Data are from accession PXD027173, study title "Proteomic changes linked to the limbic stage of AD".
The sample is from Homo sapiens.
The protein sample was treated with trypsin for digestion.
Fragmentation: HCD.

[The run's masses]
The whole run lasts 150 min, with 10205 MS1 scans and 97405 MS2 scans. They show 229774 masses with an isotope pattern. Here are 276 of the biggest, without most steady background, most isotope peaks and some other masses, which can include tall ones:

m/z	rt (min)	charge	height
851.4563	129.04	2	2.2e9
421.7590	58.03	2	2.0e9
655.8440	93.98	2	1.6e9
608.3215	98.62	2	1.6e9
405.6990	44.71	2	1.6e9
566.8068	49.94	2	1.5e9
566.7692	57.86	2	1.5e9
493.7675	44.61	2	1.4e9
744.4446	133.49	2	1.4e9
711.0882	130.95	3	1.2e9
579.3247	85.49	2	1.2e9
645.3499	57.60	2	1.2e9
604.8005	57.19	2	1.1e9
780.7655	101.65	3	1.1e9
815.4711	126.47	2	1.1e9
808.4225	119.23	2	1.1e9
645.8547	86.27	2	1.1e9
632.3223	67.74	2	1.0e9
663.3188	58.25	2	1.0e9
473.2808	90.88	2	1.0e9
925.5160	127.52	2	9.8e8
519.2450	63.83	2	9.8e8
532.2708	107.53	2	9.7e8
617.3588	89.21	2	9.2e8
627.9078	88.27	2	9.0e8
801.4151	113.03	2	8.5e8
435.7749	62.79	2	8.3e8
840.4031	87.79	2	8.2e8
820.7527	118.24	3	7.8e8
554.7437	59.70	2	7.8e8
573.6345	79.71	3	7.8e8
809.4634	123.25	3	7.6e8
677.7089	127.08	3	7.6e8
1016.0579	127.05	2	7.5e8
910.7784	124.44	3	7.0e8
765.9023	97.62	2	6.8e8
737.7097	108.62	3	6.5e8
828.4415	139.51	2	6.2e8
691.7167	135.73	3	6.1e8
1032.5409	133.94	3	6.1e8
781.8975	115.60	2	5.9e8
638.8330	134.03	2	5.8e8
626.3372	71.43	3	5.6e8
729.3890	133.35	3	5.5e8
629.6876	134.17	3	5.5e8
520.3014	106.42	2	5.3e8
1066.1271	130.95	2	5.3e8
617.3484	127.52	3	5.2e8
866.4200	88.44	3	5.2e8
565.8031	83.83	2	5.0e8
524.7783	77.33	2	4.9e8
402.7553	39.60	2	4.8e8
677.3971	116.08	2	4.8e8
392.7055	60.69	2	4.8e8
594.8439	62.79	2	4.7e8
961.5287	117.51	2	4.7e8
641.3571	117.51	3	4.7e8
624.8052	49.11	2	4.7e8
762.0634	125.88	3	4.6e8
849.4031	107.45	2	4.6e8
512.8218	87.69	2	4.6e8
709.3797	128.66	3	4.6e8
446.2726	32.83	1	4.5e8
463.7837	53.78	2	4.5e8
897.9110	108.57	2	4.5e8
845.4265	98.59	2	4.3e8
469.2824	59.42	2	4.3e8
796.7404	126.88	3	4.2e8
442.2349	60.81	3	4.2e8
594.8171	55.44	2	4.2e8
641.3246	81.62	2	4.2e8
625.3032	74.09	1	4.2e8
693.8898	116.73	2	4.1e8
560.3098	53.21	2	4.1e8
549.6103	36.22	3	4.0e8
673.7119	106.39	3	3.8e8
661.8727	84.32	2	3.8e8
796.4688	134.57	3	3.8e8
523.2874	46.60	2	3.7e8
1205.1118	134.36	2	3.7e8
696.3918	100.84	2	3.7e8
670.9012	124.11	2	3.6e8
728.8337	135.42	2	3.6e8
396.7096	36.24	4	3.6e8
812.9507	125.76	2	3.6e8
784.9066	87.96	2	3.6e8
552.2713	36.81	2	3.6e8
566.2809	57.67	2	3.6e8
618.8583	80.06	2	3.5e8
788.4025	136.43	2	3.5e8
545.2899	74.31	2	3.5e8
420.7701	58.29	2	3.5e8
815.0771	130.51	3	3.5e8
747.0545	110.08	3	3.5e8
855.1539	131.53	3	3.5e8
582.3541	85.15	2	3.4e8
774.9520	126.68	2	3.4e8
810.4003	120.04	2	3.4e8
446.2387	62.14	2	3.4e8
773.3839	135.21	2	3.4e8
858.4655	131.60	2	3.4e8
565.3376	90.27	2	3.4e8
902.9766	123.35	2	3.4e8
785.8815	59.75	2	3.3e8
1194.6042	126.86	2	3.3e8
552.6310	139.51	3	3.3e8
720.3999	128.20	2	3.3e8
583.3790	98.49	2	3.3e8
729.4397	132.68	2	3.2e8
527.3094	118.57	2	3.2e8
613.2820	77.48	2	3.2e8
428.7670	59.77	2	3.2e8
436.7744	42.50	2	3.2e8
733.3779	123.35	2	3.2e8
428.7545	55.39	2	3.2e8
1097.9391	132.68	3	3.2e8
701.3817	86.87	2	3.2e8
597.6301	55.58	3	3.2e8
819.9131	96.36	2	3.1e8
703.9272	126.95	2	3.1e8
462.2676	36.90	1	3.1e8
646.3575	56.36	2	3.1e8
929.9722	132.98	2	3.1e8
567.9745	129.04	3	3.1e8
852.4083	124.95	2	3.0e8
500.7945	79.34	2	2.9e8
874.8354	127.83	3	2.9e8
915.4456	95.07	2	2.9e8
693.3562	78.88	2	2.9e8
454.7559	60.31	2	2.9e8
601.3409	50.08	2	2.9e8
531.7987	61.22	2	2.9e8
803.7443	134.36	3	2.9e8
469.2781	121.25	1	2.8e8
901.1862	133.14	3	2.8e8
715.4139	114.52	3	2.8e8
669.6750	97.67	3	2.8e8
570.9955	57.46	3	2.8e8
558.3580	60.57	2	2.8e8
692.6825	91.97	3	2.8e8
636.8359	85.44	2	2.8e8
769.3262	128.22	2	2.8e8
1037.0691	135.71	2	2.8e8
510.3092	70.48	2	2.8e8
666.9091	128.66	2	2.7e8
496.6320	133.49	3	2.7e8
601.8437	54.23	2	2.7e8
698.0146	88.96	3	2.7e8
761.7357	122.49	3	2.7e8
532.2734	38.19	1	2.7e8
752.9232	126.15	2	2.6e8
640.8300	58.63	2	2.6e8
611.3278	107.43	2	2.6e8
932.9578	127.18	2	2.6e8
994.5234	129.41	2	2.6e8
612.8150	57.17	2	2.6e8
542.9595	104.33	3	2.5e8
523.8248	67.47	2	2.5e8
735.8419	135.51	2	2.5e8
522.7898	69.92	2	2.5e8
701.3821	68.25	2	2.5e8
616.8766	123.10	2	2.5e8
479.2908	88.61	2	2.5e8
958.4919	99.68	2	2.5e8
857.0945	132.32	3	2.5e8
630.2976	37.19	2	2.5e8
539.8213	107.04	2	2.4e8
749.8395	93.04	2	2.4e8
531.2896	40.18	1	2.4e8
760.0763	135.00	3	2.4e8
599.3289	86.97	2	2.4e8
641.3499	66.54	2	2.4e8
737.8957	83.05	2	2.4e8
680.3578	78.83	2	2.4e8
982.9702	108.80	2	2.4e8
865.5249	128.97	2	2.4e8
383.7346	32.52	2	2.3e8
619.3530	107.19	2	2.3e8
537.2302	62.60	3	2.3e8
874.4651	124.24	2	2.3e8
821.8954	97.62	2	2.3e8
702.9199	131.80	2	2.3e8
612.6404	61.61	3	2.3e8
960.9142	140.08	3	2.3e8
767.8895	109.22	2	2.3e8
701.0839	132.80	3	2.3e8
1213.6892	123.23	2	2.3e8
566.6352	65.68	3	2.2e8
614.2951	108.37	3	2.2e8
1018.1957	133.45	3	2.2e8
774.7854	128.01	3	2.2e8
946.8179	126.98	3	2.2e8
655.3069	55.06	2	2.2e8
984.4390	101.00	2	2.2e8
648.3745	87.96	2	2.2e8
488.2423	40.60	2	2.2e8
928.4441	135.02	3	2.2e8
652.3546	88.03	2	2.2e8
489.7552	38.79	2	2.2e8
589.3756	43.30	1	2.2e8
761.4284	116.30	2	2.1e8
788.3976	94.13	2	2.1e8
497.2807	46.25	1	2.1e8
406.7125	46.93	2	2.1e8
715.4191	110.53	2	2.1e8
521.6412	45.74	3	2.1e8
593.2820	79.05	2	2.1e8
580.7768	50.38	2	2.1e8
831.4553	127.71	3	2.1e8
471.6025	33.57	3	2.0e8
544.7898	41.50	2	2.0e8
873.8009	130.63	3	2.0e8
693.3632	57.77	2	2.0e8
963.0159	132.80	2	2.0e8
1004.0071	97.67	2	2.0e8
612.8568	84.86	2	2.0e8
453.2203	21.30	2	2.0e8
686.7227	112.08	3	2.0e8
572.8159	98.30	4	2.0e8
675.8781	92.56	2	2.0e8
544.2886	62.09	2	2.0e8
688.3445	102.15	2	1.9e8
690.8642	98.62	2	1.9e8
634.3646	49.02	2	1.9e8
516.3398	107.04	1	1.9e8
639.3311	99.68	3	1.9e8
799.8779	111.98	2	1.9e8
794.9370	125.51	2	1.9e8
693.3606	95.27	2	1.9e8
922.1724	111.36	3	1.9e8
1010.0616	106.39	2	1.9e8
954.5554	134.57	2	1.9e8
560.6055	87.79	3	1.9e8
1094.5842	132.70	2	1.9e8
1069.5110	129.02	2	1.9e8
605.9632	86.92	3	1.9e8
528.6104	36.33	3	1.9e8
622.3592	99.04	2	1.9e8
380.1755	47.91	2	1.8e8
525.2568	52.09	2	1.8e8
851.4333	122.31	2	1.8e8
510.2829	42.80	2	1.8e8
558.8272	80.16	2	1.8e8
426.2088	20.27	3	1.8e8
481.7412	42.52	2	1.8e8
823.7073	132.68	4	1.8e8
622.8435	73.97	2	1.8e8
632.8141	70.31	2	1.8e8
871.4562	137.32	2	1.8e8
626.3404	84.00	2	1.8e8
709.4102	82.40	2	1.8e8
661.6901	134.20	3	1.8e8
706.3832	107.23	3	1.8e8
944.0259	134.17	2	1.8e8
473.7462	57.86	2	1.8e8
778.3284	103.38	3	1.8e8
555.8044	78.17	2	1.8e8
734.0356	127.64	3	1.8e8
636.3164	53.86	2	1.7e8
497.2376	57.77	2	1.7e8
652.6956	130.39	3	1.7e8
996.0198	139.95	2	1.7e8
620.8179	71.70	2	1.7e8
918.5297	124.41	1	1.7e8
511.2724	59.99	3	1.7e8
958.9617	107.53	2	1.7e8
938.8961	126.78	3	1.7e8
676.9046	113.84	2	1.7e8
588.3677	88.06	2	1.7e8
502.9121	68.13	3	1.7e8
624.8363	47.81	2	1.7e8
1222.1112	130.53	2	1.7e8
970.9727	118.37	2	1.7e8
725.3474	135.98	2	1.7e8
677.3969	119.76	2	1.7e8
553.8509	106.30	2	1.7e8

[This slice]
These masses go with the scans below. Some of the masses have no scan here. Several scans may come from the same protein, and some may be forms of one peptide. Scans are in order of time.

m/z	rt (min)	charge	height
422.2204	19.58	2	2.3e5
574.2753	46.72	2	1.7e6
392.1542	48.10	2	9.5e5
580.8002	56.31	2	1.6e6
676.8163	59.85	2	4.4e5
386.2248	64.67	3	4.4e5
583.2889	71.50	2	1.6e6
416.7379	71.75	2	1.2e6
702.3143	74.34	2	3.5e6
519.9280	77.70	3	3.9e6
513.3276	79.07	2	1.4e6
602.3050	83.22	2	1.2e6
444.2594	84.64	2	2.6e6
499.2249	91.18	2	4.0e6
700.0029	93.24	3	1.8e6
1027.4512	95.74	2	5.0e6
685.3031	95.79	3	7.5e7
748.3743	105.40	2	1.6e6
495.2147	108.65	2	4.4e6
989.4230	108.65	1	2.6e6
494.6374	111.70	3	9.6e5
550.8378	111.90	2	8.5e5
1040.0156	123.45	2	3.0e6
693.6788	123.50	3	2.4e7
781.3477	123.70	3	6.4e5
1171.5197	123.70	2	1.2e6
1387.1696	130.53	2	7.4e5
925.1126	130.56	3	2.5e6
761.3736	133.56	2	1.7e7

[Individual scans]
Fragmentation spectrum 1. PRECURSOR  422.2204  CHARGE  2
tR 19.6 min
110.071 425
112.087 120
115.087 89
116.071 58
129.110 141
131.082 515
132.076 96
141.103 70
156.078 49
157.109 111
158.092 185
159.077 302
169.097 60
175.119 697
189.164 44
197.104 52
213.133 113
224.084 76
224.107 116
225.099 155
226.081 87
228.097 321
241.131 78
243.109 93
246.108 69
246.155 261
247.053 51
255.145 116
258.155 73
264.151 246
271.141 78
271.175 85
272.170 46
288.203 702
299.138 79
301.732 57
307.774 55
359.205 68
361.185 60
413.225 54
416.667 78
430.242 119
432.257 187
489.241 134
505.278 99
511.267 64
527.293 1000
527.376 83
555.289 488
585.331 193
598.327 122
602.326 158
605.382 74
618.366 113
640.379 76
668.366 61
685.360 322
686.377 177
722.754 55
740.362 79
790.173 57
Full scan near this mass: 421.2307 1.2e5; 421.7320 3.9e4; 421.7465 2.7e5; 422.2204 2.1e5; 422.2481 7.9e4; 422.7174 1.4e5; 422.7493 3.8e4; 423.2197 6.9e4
Likeliest peptide: SASAPASPR (99%)
From: Catenin delta-2 (CTNND2, Q9UQB3)
Fragment ions: {"y1": 175.119, "y2": 272.170, "y3": 359.205, "y4": 430.242, "y5": 527.293, "y5++": 264.151, "y6": 598.327, "y7": 685.360, "b2": 159.077, "b3": 246.108, "y1-H2O": 157.109, "y1-NH3": 158.092, "y2-NH3": 255.145, "b3-H2O": 228.097, "b4-H2O": 299.138, "a2": 131.082, "internal-AP-CO": 141.103, "internal-AP": 169.097, "imm. R-NH3": 112.087}

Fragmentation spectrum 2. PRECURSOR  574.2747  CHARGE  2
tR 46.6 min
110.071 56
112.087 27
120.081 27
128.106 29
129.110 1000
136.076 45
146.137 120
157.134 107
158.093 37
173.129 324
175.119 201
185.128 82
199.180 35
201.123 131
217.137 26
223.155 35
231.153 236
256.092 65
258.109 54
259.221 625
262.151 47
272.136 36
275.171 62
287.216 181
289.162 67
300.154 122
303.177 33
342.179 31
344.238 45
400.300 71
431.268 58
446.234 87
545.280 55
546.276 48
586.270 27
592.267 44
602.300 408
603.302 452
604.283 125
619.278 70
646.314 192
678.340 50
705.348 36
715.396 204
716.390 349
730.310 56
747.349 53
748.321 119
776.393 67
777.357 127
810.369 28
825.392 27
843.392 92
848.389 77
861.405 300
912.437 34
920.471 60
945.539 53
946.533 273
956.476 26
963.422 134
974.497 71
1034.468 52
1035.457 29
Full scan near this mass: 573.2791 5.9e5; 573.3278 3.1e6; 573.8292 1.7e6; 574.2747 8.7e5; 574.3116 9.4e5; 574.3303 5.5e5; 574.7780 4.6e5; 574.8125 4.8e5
Likeliest peptide: LADAMAESPSR (99%)
From: BCAS3 microtubule associated cell migration factor (BCAS3, Q9H6U6)
Fragment ions: {"y1": 175.119, "y2": 262.151, "y4": 446.234, "y6": 646.314, "y7": 777.357, "y8": 848.389, "y9": 963.422, "y10": 1034.468, "b2": 185.128, "b3": 300.154, "y1-NH3": 158.093, "y3-NH3": 342.179, "a2": 157.134, "imm. R-NH3": 112.087}

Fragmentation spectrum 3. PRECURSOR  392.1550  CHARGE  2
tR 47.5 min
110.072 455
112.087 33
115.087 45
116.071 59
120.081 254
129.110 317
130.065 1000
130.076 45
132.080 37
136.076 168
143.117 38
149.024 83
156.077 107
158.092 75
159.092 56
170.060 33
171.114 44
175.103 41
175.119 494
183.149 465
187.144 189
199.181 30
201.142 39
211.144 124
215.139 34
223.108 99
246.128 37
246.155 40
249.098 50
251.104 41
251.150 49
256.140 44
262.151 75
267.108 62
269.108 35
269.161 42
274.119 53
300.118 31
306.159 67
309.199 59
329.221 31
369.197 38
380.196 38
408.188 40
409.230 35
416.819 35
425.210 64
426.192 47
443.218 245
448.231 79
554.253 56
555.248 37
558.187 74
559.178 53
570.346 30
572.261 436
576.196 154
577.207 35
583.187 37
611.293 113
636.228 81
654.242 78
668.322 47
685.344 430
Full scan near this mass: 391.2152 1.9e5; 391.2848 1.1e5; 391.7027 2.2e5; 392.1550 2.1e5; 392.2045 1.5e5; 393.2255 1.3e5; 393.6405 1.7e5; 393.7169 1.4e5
Likeliest peptide: no peptide assigned

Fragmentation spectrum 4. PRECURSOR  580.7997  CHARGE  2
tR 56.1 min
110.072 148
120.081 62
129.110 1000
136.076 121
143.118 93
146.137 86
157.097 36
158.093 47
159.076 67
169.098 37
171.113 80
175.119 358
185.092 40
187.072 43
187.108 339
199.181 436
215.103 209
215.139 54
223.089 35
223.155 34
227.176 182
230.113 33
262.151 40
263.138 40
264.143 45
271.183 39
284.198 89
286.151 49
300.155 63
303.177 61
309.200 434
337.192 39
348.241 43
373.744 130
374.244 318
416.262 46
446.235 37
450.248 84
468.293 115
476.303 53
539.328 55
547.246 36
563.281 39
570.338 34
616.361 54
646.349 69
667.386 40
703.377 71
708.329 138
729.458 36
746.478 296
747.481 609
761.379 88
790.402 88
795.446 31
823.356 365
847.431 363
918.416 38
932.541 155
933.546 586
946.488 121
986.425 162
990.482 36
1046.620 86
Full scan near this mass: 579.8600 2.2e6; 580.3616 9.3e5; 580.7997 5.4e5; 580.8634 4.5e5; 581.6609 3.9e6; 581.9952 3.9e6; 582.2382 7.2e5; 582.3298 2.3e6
Likeliest peptide: DVVGSGTELQR (98%)
From: BCAS3 microtubule associated cell migration factor (BCAS3, Q9H6U6)
Fragment ions: {"y1": 175.119, "y2": 303.177, "y3": 416.262, "y5": 646.349, "y6": 703.377, "y7": 790.402, "y8": 847.431, "y9": 946.488, "b2": 215.103, "y1-NH3": 158.093, "y2-NH3": 286.151, "a2": 187.108}

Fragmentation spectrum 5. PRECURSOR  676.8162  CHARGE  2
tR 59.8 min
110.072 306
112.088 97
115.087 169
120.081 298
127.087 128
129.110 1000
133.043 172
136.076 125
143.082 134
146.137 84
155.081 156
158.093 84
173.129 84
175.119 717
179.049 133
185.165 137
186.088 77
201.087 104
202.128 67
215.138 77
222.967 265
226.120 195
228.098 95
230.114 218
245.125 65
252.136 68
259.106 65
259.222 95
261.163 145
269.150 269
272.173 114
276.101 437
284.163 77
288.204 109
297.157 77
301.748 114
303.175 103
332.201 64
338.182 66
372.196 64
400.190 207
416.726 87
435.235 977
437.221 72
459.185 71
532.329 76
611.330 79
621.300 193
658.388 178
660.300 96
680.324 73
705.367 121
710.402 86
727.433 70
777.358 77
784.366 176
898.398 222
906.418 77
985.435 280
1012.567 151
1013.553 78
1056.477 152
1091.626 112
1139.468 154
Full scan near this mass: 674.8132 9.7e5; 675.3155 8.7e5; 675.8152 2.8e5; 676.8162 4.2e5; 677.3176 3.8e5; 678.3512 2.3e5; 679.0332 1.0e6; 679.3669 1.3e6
Likeliest peptide: AAGPASNYADPYR (99%)
From: Catenin delta-2 (CTNND2, Q9UQB3)
Fragment ions: {"y1": 175.119, "y2": 338.182, "y3": 435.235, "y5": 621.300, "y6": 784.366, "y7": 898.398, "y8": 985.435, "y9": 1056.477, "b2": 143.082, "b4": 297.157, "y1-NH3": 158.093, "a2": 115.087, "internal-AGP": 226.120, "imm. R-NH3": 112.088, "imm. Y": 136.076}

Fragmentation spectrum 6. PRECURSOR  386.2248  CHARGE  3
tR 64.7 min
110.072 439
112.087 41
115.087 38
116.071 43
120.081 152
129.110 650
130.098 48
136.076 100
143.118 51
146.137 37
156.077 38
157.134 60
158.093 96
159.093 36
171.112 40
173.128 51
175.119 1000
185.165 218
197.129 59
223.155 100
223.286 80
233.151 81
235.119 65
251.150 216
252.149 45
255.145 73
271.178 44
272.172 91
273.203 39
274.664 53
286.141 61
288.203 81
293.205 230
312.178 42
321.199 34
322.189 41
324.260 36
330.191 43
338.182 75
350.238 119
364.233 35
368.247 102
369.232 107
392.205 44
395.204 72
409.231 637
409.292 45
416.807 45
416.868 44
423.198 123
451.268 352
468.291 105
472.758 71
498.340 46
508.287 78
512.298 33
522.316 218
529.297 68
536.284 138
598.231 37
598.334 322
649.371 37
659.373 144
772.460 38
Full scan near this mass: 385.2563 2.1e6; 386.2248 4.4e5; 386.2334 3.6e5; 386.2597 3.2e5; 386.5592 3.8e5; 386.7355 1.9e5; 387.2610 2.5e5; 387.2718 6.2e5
Likeliest peptide: VLGDLHIPHR (99%)
From: Vacuolar protein sorting-associated protein 29 (VPS29, Q9UBQ0)
Fragment ions: {"y1": 175.119, "y2": 312.178, "y3": 409.231, "y4": 522.316, "y5": 659.373, "y5++": 330.191, "y6": 772.460, "y8++": 472.758, "y9++": 529.297, "y1-NH3": 158.093, "y3-NH3": 392.205, "a2": 185.165, "internal-LGD": 286.141, "internal-LHI": 364.233, "internal-GDLH": 423.198, "imm. H": 110.072, "imm. R-NH3": 112.087}

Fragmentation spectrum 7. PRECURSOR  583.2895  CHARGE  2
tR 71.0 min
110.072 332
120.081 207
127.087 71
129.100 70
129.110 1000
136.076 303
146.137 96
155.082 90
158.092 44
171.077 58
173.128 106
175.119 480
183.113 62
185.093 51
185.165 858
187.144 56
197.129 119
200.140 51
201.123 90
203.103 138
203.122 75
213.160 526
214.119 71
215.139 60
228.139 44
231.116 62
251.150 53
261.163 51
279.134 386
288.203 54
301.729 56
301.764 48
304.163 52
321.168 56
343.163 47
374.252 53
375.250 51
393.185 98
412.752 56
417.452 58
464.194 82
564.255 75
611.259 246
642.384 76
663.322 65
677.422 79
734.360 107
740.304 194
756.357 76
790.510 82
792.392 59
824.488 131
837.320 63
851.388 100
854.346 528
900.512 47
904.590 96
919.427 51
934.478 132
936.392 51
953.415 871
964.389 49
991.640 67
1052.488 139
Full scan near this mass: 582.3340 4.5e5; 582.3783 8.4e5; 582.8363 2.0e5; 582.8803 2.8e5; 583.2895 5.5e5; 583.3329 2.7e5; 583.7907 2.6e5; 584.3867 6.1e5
Likeliest peptide: IVVNEFC[Carbamidomethyl]ER (99%)
From: Solute carrier family 15 member 2 (SLC15A2, Q16348) (or a close relative)
Fragment ions: {"y1": 175.119, "y2": 304.163, "y3": 464.194, "y4": 611.259, "y5": 740.304, "y6": 854.346, "y7": 953.415, "y8": 1052.488, "b2": 213.160, "y1-NH3": 158.092, "y6-NH3": 837.320, "y7-NH3": 936.392, "a2": 185.165, "internal-VN": 214.119, "internal-VNE": 343.163, "imm. F": 120.081}

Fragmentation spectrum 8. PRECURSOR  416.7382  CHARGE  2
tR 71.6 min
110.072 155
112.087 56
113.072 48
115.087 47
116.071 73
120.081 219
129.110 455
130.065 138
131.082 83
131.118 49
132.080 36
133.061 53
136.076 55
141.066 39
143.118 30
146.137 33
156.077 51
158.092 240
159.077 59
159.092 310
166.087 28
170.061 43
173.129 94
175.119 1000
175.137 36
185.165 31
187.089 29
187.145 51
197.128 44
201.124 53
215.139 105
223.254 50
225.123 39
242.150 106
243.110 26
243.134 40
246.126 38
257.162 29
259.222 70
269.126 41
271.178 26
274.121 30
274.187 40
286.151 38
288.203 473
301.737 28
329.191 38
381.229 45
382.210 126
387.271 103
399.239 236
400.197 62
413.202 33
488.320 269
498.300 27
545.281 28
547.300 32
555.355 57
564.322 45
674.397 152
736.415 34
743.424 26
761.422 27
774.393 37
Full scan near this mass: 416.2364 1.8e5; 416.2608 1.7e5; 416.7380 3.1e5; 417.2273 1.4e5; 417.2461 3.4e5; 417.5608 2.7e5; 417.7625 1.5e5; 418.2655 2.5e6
Likeliest peptide: ASWTLVR (95%)
From: BCAS3 microtubule associated cell migration factor (BCAS3, Q9H6U6)
Fragment ions: {"y1": 175.119, "y2": 274.187, "y3": 387.271, "y4": 488.320, "y5": 674.397, "y6": 761.422, "b2": 159.077, "y1-NH3": 158.092, "y2-NH3": 257.162, "y5-NH3++": 329.191, "y6-H2O": 743.424, "b2-H2O": 141.066, "a2": 131.082, "imm. R-NH3": 112.087, "imm. W": 159.092}

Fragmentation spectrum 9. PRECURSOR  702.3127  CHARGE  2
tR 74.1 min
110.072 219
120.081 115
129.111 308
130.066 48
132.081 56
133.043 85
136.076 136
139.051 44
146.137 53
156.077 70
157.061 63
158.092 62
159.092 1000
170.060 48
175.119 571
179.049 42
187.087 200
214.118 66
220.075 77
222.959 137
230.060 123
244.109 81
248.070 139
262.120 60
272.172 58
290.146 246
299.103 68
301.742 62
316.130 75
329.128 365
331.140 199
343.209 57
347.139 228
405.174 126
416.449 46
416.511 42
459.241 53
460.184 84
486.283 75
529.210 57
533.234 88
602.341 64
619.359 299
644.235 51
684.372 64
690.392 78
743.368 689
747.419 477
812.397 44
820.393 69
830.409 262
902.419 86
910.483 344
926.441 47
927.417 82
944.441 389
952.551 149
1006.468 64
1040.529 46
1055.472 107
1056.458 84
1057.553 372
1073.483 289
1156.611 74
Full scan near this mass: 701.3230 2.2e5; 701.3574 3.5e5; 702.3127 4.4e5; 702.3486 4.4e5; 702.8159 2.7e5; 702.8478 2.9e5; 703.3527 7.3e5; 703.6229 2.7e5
Likeliest peptide: SGWENSPLQDDR (99%)
From: Catenin delta-2 (CTNND2, Q9UQB3)
Fragment ions: {"y1": 175.119, "y2": 290.146, "y3": 405.174, "y4": 533.234, "y6": 743.368, "y7": 830.409, "y8": 944.441, "y9": 1073.483, "b3": 331.140, "b4": 460.184, "y1-NH3": 158.092, "y7-H2O": 812.397, "y8-H2O": 926.441, "y8-NH3": 927.417, "y9-H2O": 1055.472, "y9-NH3": 1056.458, "b6-NH3": 644.235, "internal-GW": 244.109, "internal-WE": 316.130, "imm. W": 159.092}

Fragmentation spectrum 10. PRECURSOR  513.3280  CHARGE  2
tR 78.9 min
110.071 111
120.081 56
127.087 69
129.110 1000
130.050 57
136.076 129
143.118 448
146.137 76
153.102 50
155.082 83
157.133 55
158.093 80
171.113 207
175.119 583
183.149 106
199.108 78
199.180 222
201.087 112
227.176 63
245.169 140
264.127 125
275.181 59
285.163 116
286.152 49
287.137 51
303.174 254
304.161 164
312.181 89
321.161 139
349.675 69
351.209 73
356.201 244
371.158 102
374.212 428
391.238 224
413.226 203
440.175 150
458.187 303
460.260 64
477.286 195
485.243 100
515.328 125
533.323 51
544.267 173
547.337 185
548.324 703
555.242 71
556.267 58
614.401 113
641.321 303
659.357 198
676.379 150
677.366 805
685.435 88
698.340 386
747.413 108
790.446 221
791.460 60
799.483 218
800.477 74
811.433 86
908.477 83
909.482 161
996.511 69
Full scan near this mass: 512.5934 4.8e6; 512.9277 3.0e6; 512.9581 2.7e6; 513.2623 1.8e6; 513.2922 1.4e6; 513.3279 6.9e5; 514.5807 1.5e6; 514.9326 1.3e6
Likeliest peptide: LLNAVIVQR (99%)
From: NSFL1 cofactor p47 (NSFL1C, Q9UNZ2)
Fragment ions: {"y1": 175.119, "y2": 303.174, "y4": 515.328, "y5": 614.401, "y6": 685.435, "y7": 799.483, "b2": 227.176, "y1-NH3": 158.093, "y2-NH3": 286.152, "a2": 199.180}

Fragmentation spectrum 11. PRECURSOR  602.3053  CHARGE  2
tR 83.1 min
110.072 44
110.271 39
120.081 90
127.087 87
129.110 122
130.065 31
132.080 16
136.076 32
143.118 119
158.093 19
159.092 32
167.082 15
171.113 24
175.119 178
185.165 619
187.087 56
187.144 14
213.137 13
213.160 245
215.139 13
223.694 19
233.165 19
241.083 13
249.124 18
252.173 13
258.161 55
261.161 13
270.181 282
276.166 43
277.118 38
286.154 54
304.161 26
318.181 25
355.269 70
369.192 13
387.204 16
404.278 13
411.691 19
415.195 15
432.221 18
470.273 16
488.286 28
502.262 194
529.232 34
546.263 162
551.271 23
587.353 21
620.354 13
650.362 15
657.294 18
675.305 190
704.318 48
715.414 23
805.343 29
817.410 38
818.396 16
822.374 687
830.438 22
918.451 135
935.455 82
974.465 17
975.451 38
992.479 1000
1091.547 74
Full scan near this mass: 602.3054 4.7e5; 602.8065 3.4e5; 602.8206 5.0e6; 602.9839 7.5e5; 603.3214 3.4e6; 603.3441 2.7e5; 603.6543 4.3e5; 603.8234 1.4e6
Likeliest peptide: VWTLSDPETR (90%)
From: WD repeat-containing protein 1 (WDR1, O75083)
Fragment ions: {"y1": 175.119, "y2": 276.166, "y4": 502.262, "y6": 704.318, "y7": 817.410, "y8": 918.451, "b2": 286.154, "b3": 387.204, "y1-NH3": 158.093, "b3-H2O": 369.192, "a2": 258.161, "imm. W": 159.092}

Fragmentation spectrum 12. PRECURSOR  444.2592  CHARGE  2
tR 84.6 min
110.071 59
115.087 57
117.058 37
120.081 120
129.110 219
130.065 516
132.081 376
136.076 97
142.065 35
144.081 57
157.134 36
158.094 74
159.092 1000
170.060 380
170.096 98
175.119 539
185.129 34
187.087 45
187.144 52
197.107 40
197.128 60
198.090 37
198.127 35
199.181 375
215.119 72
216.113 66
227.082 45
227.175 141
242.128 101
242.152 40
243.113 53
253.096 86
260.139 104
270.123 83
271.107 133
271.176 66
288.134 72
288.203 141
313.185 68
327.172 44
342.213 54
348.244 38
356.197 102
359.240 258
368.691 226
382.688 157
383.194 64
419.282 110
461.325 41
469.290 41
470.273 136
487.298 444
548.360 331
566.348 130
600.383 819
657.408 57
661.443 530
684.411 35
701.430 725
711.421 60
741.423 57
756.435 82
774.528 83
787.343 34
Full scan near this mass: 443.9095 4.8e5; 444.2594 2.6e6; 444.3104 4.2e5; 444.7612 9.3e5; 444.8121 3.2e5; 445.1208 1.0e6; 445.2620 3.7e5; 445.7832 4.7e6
Likeliest peptide: WTLQAIR (99%)
From: Solute carrier family 15 member 2 (SLC15A2, Q16348)
Fragment ions: {"y1": 175.119, "y2": 288.203, "y3": 359.240, "y4": 487.298, "y5": 600.383, "y6": 701.430, "b2": 288.134, "y1-NH3": 158.094, "y2-NH3": 271.176, "y3-NH3": 342.213, "y4-H2O": 469.290, "y4-NH3": 470.273, "b2-H2O": 270.123, "a2": 260.139, "internal-AI-CO": 157.134, "internal-AI": 185.129, "internal-LQ": 242.152, "internal-LQA": 313.185, "imm. W": 159.092}

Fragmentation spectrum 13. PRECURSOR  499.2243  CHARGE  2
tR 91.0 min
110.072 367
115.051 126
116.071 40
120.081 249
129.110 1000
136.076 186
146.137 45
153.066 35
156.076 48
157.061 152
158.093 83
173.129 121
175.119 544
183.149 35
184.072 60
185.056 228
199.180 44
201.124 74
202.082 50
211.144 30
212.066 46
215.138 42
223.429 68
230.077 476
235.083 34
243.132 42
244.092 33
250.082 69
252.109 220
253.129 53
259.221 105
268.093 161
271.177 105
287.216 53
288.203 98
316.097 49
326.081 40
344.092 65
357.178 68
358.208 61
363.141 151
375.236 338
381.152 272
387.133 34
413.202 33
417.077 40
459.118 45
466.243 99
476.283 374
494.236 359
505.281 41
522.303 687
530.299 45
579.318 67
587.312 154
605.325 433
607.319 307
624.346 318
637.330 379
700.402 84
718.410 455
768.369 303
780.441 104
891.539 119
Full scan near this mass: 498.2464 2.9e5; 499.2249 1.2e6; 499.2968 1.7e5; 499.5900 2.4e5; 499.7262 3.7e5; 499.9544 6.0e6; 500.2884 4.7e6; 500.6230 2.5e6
Likeliest peptide: no confident match

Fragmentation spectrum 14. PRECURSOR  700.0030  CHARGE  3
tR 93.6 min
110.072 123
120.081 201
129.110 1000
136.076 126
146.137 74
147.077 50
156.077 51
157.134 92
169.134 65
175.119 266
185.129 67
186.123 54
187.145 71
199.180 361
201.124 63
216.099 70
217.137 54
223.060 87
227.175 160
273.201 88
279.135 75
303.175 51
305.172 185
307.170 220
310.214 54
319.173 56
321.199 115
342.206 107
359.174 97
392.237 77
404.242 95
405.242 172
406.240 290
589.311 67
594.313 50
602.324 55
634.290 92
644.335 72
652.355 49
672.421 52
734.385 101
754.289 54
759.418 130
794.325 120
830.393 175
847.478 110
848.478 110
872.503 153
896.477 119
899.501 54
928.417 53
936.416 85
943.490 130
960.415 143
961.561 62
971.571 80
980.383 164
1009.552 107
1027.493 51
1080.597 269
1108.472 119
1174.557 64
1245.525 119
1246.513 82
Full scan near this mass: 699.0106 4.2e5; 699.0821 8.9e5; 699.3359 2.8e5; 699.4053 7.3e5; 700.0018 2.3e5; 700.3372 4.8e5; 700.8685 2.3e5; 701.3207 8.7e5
Likeliest peptide: ILDLGNNIHQWC[Carbamidomethyl]GSNSNR (90%)
From: Gelsolin (GSN, P06396)
Fragment ions: {"y1": 175.119, "y6": 634.290, "y7": 794.325, "y9": 1108.472, "y10": 1245.525, "y16++": 936.416, "b2": 227.175, "b3": 342.206, "y3-NH3": 359.174, "b11-NH3++": 644.335, "a2": 199.180, "imm. H": 110.072}

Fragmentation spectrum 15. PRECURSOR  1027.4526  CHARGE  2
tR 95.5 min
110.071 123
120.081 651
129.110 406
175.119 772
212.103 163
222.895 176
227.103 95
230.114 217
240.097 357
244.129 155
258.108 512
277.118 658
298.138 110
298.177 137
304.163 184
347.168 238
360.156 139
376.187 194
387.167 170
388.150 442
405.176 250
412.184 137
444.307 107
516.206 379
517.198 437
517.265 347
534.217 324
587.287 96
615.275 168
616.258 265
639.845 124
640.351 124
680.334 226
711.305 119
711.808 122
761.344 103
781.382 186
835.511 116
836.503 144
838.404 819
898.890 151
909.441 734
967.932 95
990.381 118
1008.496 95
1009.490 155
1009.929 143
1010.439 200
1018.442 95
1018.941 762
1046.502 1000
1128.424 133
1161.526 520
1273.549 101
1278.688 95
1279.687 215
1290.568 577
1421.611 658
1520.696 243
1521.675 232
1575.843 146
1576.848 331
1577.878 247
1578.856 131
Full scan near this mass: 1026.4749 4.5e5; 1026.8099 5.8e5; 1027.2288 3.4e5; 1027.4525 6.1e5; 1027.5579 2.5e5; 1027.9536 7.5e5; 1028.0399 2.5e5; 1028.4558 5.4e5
Likeliest peptide: QEFEVMEDHAGTYGLGDR (99%)
From: Microtubule-associated protein tau (MAPT, P10636)
Fragment ions: {"y1": 175.119, "y3": 347.168, "y5": 517.265, "y6": 680.334, "y7": 781.382, "y8": 838.404, "y9": 909.441, "y10": 1046.502, "y11": 1161.526, "y12": 1290.568, "y13": 1421.611, "y13++": 711.305, "y14": 1520.696, "y16++": 898.890, "b2": 258.108, "b3": 405.176, "b4": 534.217, "y12-NH3": 1273.549, "b2-H2O": 240.097, "b3-H2O": 387.167, "b3-NH3": 388.150, "b4-H2O": 516.206, "b4-NH3": 517.198, "b5-H2O": 615.275, "b5-NH3": 616.258, "b8-H2O": 990.381, "b9-NH3": 1128.424, "a2": 230.114, "prec-H2O++": 1018.442, "prec-NH3++": 1018.941, "internal-EF": 277.118, "internal-EVM": 360.156, "internal-FEV": 376.187, "imm. H": 110.071, "imm. F": 120.081, "y13++ isotope": 711.808}

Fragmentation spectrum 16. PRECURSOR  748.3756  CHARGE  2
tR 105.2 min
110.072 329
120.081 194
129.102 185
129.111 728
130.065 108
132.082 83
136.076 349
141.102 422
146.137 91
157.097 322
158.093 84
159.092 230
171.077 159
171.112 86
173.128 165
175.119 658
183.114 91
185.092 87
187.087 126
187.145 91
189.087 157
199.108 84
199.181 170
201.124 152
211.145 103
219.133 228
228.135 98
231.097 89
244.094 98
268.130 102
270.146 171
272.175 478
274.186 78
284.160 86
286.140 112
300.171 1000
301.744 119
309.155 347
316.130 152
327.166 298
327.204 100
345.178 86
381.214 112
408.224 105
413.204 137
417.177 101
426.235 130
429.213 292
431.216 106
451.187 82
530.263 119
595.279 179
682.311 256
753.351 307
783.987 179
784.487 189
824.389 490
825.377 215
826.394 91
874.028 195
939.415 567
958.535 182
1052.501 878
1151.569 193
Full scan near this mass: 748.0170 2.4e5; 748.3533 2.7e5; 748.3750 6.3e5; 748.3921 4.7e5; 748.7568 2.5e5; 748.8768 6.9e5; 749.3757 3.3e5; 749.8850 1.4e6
Likeliest peptide: GVSTVIDAASGTFDR (99%)
From: BCAS3 microtubule associated cell migration factor (BCAS3, Q9H6U6)
Fragment ions: {"y1": 175.119, "y5": 595.279, "y6": 682.311, "y7": 753.351, "y8": 824.389, "y9": 939.415, "y10": 1052.501, "y11": 1151.569, "b2": 157.097, "b4": 345.178, "y1-NH3": 158.093, "b4-H2O": 327.166, "b5-H2O": 426.235, "a2": 129.102, "imm. F": 120.081}

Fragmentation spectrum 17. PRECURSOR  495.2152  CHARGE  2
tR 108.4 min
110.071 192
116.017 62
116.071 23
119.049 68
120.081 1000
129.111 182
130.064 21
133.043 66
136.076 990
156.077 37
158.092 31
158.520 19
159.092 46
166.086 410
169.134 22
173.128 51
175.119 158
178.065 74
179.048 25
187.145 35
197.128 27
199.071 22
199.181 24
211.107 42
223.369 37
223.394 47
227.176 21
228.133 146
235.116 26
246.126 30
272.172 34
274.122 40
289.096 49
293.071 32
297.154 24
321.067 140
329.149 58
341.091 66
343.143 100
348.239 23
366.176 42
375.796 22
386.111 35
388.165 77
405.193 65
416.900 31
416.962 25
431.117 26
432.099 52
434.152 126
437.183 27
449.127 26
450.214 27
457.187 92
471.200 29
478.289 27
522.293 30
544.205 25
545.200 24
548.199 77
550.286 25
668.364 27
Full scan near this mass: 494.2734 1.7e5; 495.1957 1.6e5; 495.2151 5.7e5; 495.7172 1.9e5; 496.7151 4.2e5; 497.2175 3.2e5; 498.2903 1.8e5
Likeliest peptide: VQC[Carbamidomethyl]C[Carbamidomethyl]LYF (95%)
From: Septin-7 (SEPTIN7, Q16181)
Fragment ions: {"y1": 166.086, "y2": 329.149, "b2": 228.133, "b3": 388.165, "b4": 548.199, "b2-NH3": 211.107, "internal-C[Carbamidomethyl]L-CO": 246.126, "internal-C[Carbamidomethyl]L": 274.122, "internal-QC[Carbamidomethyl]": 289.096, "internal-C[Carbamidomethyl]C[Carbamidomethyl]-CO": 293.071, "internal-C[Carbamidomethyl]C[Carbamidomethyl]": 321.067, "internal-C[Carbamidomethyl]C[Carbamidomethyl]L": 434.152, "internal-C[Carbamidomethyl]LY": 437.183, "internal-QC[Carbamidomethyl]C[Carbamidomethyl]": 449.127, "imm. F": 120.081, "imm. C(cam)": 133.043, "imm. Y": 136.076}

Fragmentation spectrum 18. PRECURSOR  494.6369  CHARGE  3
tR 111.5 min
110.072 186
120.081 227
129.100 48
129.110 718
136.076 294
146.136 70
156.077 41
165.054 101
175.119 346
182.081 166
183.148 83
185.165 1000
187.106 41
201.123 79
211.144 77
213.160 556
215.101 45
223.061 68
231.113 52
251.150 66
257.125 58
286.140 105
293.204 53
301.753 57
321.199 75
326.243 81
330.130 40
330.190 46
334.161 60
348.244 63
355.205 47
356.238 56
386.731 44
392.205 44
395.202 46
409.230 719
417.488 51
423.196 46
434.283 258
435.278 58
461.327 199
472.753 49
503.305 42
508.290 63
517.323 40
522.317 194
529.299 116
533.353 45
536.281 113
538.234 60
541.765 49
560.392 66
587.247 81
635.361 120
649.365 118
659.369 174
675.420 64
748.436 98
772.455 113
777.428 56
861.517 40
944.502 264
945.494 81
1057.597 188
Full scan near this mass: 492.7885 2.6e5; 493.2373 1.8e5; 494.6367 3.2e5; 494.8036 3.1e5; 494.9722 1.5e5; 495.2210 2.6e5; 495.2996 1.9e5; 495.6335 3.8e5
Compared with scan 6, the neutral mass is about 325.24 Da heavier. Shared peaks include that scan's y1, y3, y4, y5, y5++, y6, y8++ and y9++.
Likeliest peptide: LVLVLGDLHIPHR (99%)
From: Vacuolar protein sorting-associated protein 29 (VPS29, Q9UBQ0)
Fragment ions: {"y1": 175.119, "y3": 409.230, "y4": 522.317, "y5": 659.369, "y5++": 330.190, "y6": 772.455, "y6++": 386.731, "y8": 944.502, "y8++": 472.753, "y9": 1057.597, "y9++": 529.299, "b2": 213.160, "b3": 326.243, "y3-NH3": 392.205, "a2": 185.165, "internal-IP-CO": 183.148, "internal-IP": 211.144, "internal-LH": 251.150, "internal-LGD": 286.140, "internal-GDLH": 423.196, "imm. H": 110.072}

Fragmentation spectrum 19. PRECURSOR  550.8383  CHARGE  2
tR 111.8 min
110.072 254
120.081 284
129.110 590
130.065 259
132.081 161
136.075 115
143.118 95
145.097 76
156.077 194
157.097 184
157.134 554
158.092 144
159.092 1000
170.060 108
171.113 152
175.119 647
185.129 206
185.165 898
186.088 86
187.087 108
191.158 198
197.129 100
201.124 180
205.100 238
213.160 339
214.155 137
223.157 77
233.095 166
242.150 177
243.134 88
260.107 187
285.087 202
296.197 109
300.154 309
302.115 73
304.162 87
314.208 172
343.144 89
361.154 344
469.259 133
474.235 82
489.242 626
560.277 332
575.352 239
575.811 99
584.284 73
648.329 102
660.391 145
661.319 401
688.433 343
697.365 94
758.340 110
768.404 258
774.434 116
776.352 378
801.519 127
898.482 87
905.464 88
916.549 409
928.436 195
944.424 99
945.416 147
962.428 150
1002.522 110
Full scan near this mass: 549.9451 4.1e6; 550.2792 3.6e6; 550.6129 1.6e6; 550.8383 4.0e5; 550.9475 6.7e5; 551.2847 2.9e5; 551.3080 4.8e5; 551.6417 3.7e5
Likeliest peptide: AIDILTTVVR (99%)
From: Importin-9 (IPO9, Q96P70)
Fragment ions: {"y1": 175.119, "y5": 575.352, "y6": 688.433, "y7": 801.519, "y8": 916.549, "b2": 185.129, "b3": 300.154, "y1-NH3": 158.092, "a2": 157.134}

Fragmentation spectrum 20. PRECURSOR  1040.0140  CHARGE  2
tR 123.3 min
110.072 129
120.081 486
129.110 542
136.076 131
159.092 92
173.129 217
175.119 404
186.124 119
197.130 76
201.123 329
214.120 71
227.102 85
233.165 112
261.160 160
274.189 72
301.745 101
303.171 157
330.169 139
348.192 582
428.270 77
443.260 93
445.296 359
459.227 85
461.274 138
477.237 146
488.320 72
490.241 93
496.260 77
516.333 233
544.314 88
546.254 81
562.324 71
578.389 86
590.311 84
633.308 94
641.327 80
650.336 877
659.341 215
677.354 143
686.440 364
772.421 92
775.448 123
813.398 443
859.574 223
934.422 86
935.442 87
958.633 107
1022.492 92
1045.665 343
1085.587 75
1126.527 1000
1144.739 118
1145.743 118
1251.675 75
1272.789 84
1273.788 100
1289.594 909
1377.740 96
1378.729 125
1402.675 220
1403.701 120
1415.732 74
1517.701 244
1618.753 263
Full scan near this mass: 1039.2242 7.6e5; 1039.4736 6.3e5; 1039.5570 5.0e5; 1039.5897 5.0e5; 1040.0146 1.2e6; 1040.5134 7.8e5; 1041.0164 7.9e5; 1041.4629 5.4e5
Likeliest peptide: SLFLTDLYSPEYPGPSHR (99%)
From: Septin-7 (SEPTIN7, Q16181)
Fragment ions: {"y1": 175.119, "y4": 496.260, "y6": 650.336, "y7": 813.398, "y10": 1126.527, "y11": 1289.594, "y12": 1402.675, "y13": 1517.701, "y14": 1618.753, "b2": 201.123, "b3": 348.192, "b4": 461.274, "b5": 562.324, "b6": 677.354, "y6-NH3": 633.308, "b5-H2O": 544.314, "b6-H2O": 659.341, "b7-H2O": 772.421, "a2": 173.129, "internal-PE": 227.102, "internal-LF-CO": 233.165, "internal-LF": 261.160, "internal-FLTD": 477.237, "imm. H": 110.072, "imm. F": 120.081, "imm. Y": 136.076}

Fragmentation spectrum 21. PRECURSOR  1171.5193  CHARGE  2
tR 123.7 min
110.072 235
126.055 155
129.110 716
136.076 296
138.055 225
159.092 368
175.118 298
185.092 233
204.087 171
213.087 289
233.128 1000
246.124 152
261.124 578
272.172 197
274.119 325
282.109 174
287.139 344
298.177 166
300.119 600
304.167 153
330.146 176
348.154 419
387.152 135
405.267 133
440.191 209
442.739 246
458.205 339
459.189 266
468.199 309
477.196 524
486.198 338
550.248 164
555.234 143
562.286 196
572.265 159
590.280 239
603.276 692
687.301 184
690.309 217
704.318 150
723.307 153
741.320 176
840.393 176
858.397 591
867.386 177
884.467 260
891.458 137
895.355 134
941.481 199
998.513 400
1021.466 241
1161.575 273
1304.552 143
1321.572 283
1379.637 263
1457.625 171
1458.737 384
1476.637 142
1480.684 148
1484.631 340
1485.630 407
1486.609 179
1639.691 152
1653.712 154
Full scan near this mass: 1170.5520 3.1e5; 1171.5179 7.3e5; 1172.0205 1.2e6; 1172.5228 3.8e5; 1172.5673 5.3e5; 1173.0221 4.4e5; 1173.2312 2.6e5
Likeliest peptide: PYSELNYETSHYPASPDSWV (99%)
From: Catenin delta-2 (CTNND2, Q9UQB3)
Fragment ions: {"y2": 304.167, "y5": 603.276, "y6": 690.309, "y8": 858.397, "y9": 1021.466, "b2": 261.124, "b3": 348.154, "b4": 477.196, "b5": 590.280, "b6": 704.318, "b7": 867.386, "b11": 1321.572, "b12": 1484.631, "y8-H2O": 840.393, "y13-H2O": 1457.625, "b3-H2O": 330.146, "b4-H2O": 459.189, "b5-H2O": 572.265, "b6-NH3": 687.301, "b11-NH3": 1304.552, "a2": 233.128, "a5": 562.286, "internal-SP": 185.092, "internal-PD": 213.087, "internal-SW-CO": 246.124, "internal-SW": 274.119, "internal-SPD-H2O": 282.109, "internal-SPD": 300.119, "internal-SPDS": 387.152, "internal-PDSW": 486.198, "imm. H": 110.072, "imm. Y": 136.076, "imm. W": 159.092, "b12 isotope": 1485.630}

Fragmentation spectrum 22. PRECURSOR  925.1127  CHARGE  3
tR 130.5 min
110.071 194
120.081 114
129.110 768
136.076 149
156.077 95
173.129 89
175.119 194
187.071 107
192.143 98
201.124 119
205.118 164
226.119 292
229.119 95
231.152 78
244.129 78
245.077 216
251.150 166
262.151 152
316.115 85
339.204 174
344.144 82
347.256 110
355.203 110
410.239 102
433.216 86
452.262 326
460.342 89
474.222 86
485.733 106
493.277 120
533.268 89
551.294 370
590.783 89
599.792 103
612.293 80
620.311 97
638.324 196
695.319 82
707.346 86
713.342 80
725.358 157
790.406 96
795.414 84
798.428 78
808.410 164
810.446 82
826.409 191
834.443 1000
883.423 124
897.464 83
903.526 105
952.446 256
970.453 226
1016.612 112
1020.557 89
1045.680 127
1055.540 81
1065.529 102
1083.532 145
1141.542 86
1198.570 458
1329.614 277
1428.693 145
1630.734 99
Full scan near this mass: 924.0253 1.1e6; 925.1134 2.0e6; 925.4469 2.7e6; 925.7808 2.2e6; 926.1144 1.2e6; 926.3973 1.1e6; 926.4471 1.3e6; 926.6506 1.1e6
Likeliest peptide: HLSNVSSTGSIDMVDSPQLATLADEVS (99%)
From: Microtubule-associated protein tau (MAPT, P10636)
Fragment ions: {"y2": 205.118, "b2": 251.150, "b5": 551.294, "b6": 638.324, "b7": 725.358, "b8": 826.409, "b9": 883.423, "b10": 970.453, "b10++": 485.733, "b11": 1083.532, "b12": 1198.570, "b12++": 599.792, "b13": 1329.614, "b14": 1428.693, "b16": 1630.734, "b6-H2O": 620.311, "b7-H2O": 707.346, "b9-H2O++": 433.216, "b10-H2O": 952.446, "b11-H2O": 1065.529, "b11-H2O++": 533.268, "b12-H2O++": 590.783, "internal-ADE": 316.115, "internal-PQL": 339.204, "internal-DEV": 344.144, "internal-PQLA": 410.239, "imm. H": 110.071}

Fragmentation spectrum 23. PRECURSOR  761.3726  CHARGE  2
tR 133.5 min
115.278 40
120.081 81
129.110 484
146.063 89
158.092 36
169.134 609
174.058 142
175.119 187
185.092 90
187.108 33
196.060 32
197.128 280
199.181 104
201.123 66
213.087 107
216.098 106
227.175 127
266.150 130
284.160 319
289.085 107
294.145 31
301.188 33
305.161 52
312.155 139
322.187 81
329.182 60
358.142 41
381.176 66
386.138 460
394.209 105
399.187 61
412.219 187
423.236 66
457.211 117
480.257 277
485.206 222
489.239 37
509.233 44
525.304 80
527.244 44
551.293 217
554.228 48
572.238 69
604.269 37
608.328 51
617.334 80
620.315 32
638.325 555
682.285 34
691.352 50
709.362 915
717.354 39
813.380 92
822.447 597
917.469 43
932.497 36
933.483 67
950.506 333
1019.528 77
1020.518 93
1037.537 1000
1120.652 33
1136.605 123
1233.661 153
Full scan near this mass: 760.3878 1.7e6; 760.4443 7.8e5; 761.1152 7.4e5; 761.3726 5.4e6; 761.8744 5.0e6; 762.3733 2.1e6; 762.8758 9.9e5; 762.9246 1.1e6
Likeliest peptide: [Acetyl]-MDPVSQLASAGTFR (99%)
From: Isoform 2 of Synaptoporin (SYNPR, Q8TBG9-2)
Fragment ions: {"y1": 175.119, "y2": 322.187, "y3": 423.236, "y4": 480.257, "y5": 551.293, "y6": 638.325, "y7": 709.362, "y8": 822.447, "y9": 950.506, "y10": 1037.537, "y11": 1136.605, "y12": 1233.661, "y12++": 617.334, "b1": 174.058, "b2": 289.085, "b3": 386.138, "b4": 485.206, "b5": 572.238, "b7": 813.380, "y1-NH3": 158.092, "y2-NH3": 305.161, "y6-H2O": 620.315, "y7-H2O": 691.352, "y9-H2O": 932.497, "y9-NH3": 933.483, "y10-H2O": 1019.528, "y10-NH3": 1020.518, "y12-H2O++": 608.328, "b5-H2O": 554.228, "b6-H2O": 682.285, "a1": 146.063, "a3": 358.142, "a4": 457.211, "internal-PV-CO": 169.134, "internal-DP-CO": 185.092, "internal-VS": 187.108, "internal-PV": 197.128, "internal-DP": 213.087, "internal-SQ": 216.098, "internal-PVS-H2O": 266.150, "internal-PVS": 284.160, "internal-DPV": 312.155, "internal-SQL": 329.182, "internal-DPVS": 399.187, "internal-PVSQ": 412.219, "internal-PVSQL": 525.304, "imm. F": 120.081}

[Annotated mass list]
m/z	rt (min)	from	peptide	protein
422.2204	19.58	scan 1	SASAPASPR	CTNND2
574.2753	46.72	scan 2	LADAMAESPSR	BCAS3
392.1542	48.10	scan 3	unknown	-
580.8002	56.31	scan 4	DVVGSGTELQR	BCAS3
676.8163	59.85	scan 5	AAGPASNYADPYR	CTNND2
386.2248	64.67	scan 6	VLGDLHIPHR	VPS29
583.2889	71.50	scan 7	IVVNEFC[Carbamidomethyl]ER	SLC15A2 (or a close relative)
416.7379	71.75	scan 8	ASWTLVR	BCAS3
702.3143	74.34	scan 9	SGWENSPLQDDR	CTNND2
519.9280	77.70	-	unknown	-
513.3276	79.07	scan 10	LLNAVIVQR	NSFL1C
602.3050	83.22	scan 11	VWTLSDPETR	WDR1
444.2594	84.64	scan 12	WTLQAIR	SLC15A2
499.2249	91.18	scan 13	unknown	-
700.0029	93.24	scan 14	ILDLGNNIHQWC[Carbamidomethyl]GSNSNR	GSN
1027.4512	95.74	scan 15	QEFEVMEDHAGTYGLGDR	MAPT
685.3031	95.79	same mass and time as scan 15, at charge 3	QEFEVMEDHAGTYGLGDR	MAPT
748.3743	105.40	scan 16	GVSTVIDAASGTFDR	BCAS3
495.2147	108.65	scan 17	VQC[Carbamidomethyl]C[Carbamidomethyl]LYF	SEPTIN7
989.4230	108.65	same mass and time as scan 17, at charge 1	VQC[Carbamidomethyl]C[Carbamidomethyl]LYF	SEPTIN7
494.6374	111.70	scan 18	LVLVLGDLHIPHR	VPS29
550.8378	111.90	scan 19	AIDILTTVVR	IPO9
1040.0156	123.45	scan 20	SLFLTDLYSPEYPGPSHR	SEPTIN7
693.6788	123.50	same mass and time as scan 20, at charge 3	SLFLTDLYSPEYPGPSHR	SEPTIN7
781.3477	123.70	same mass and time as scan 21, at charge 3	PYSELNYETSHYPASPDSWV	CTNND2
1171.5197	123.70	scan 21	PYSELNYETSHYPASPDSWV	CTNND2
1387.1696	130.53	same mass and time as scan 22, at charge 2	HLSNVSSTGSIDMVDSPQLATLADEVS	MAPT
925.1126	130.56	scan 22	HLSNVSSTGSIDMVDSPQLATLADEVS	MAPT
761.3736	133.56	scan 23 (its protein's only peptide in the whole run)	[Acetyl]-MDPVSQLASAGTFR	SYNPR (rests on one peptide)

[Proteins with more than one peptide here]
- Scans 1, 5, 9 and 21: 4 peptides of Catenin delta-2 (CTNND2, Q9UQB3). These scans cover residues 492-504, 691-702, 1070-1078 and 1206-1225 of its 1225 residues.
- Scans 2, 4, 8 and 16: 4 peptides of BCAS3 microtubule associated cell migration factor (BCAS3, Q9H6U6). These scans cover residues 652-658, 814-828 and 862-883 of its 928 residues.
- Scans 6 and 18: 2 peptides of Vacuolar protein sorting-associated protein 29 (VPS29, Q9UBQ0). These scans cover residues 2-14 of its 182 residues.
- Scans 7 and 12: 2 peptides of Solute carrier family 15 member 2 (SLC15A2, Q16348). These scans cover residues 49-57 and 323-329 of its 729 residues. 1 of the peptides could also come from a close relative.
- Scans 15 and 22: 2 peptides of Microtubule-associated protein tau (MAPT, P10636). These scans cover residues 6-23 and 724-750 of its 758 residues.
- Scans 17 and 20: 2 peptides of Septin-7 (SEPTIN7, Q16181). These scans cover residues 69-86 and 158-164 of its 437 residues.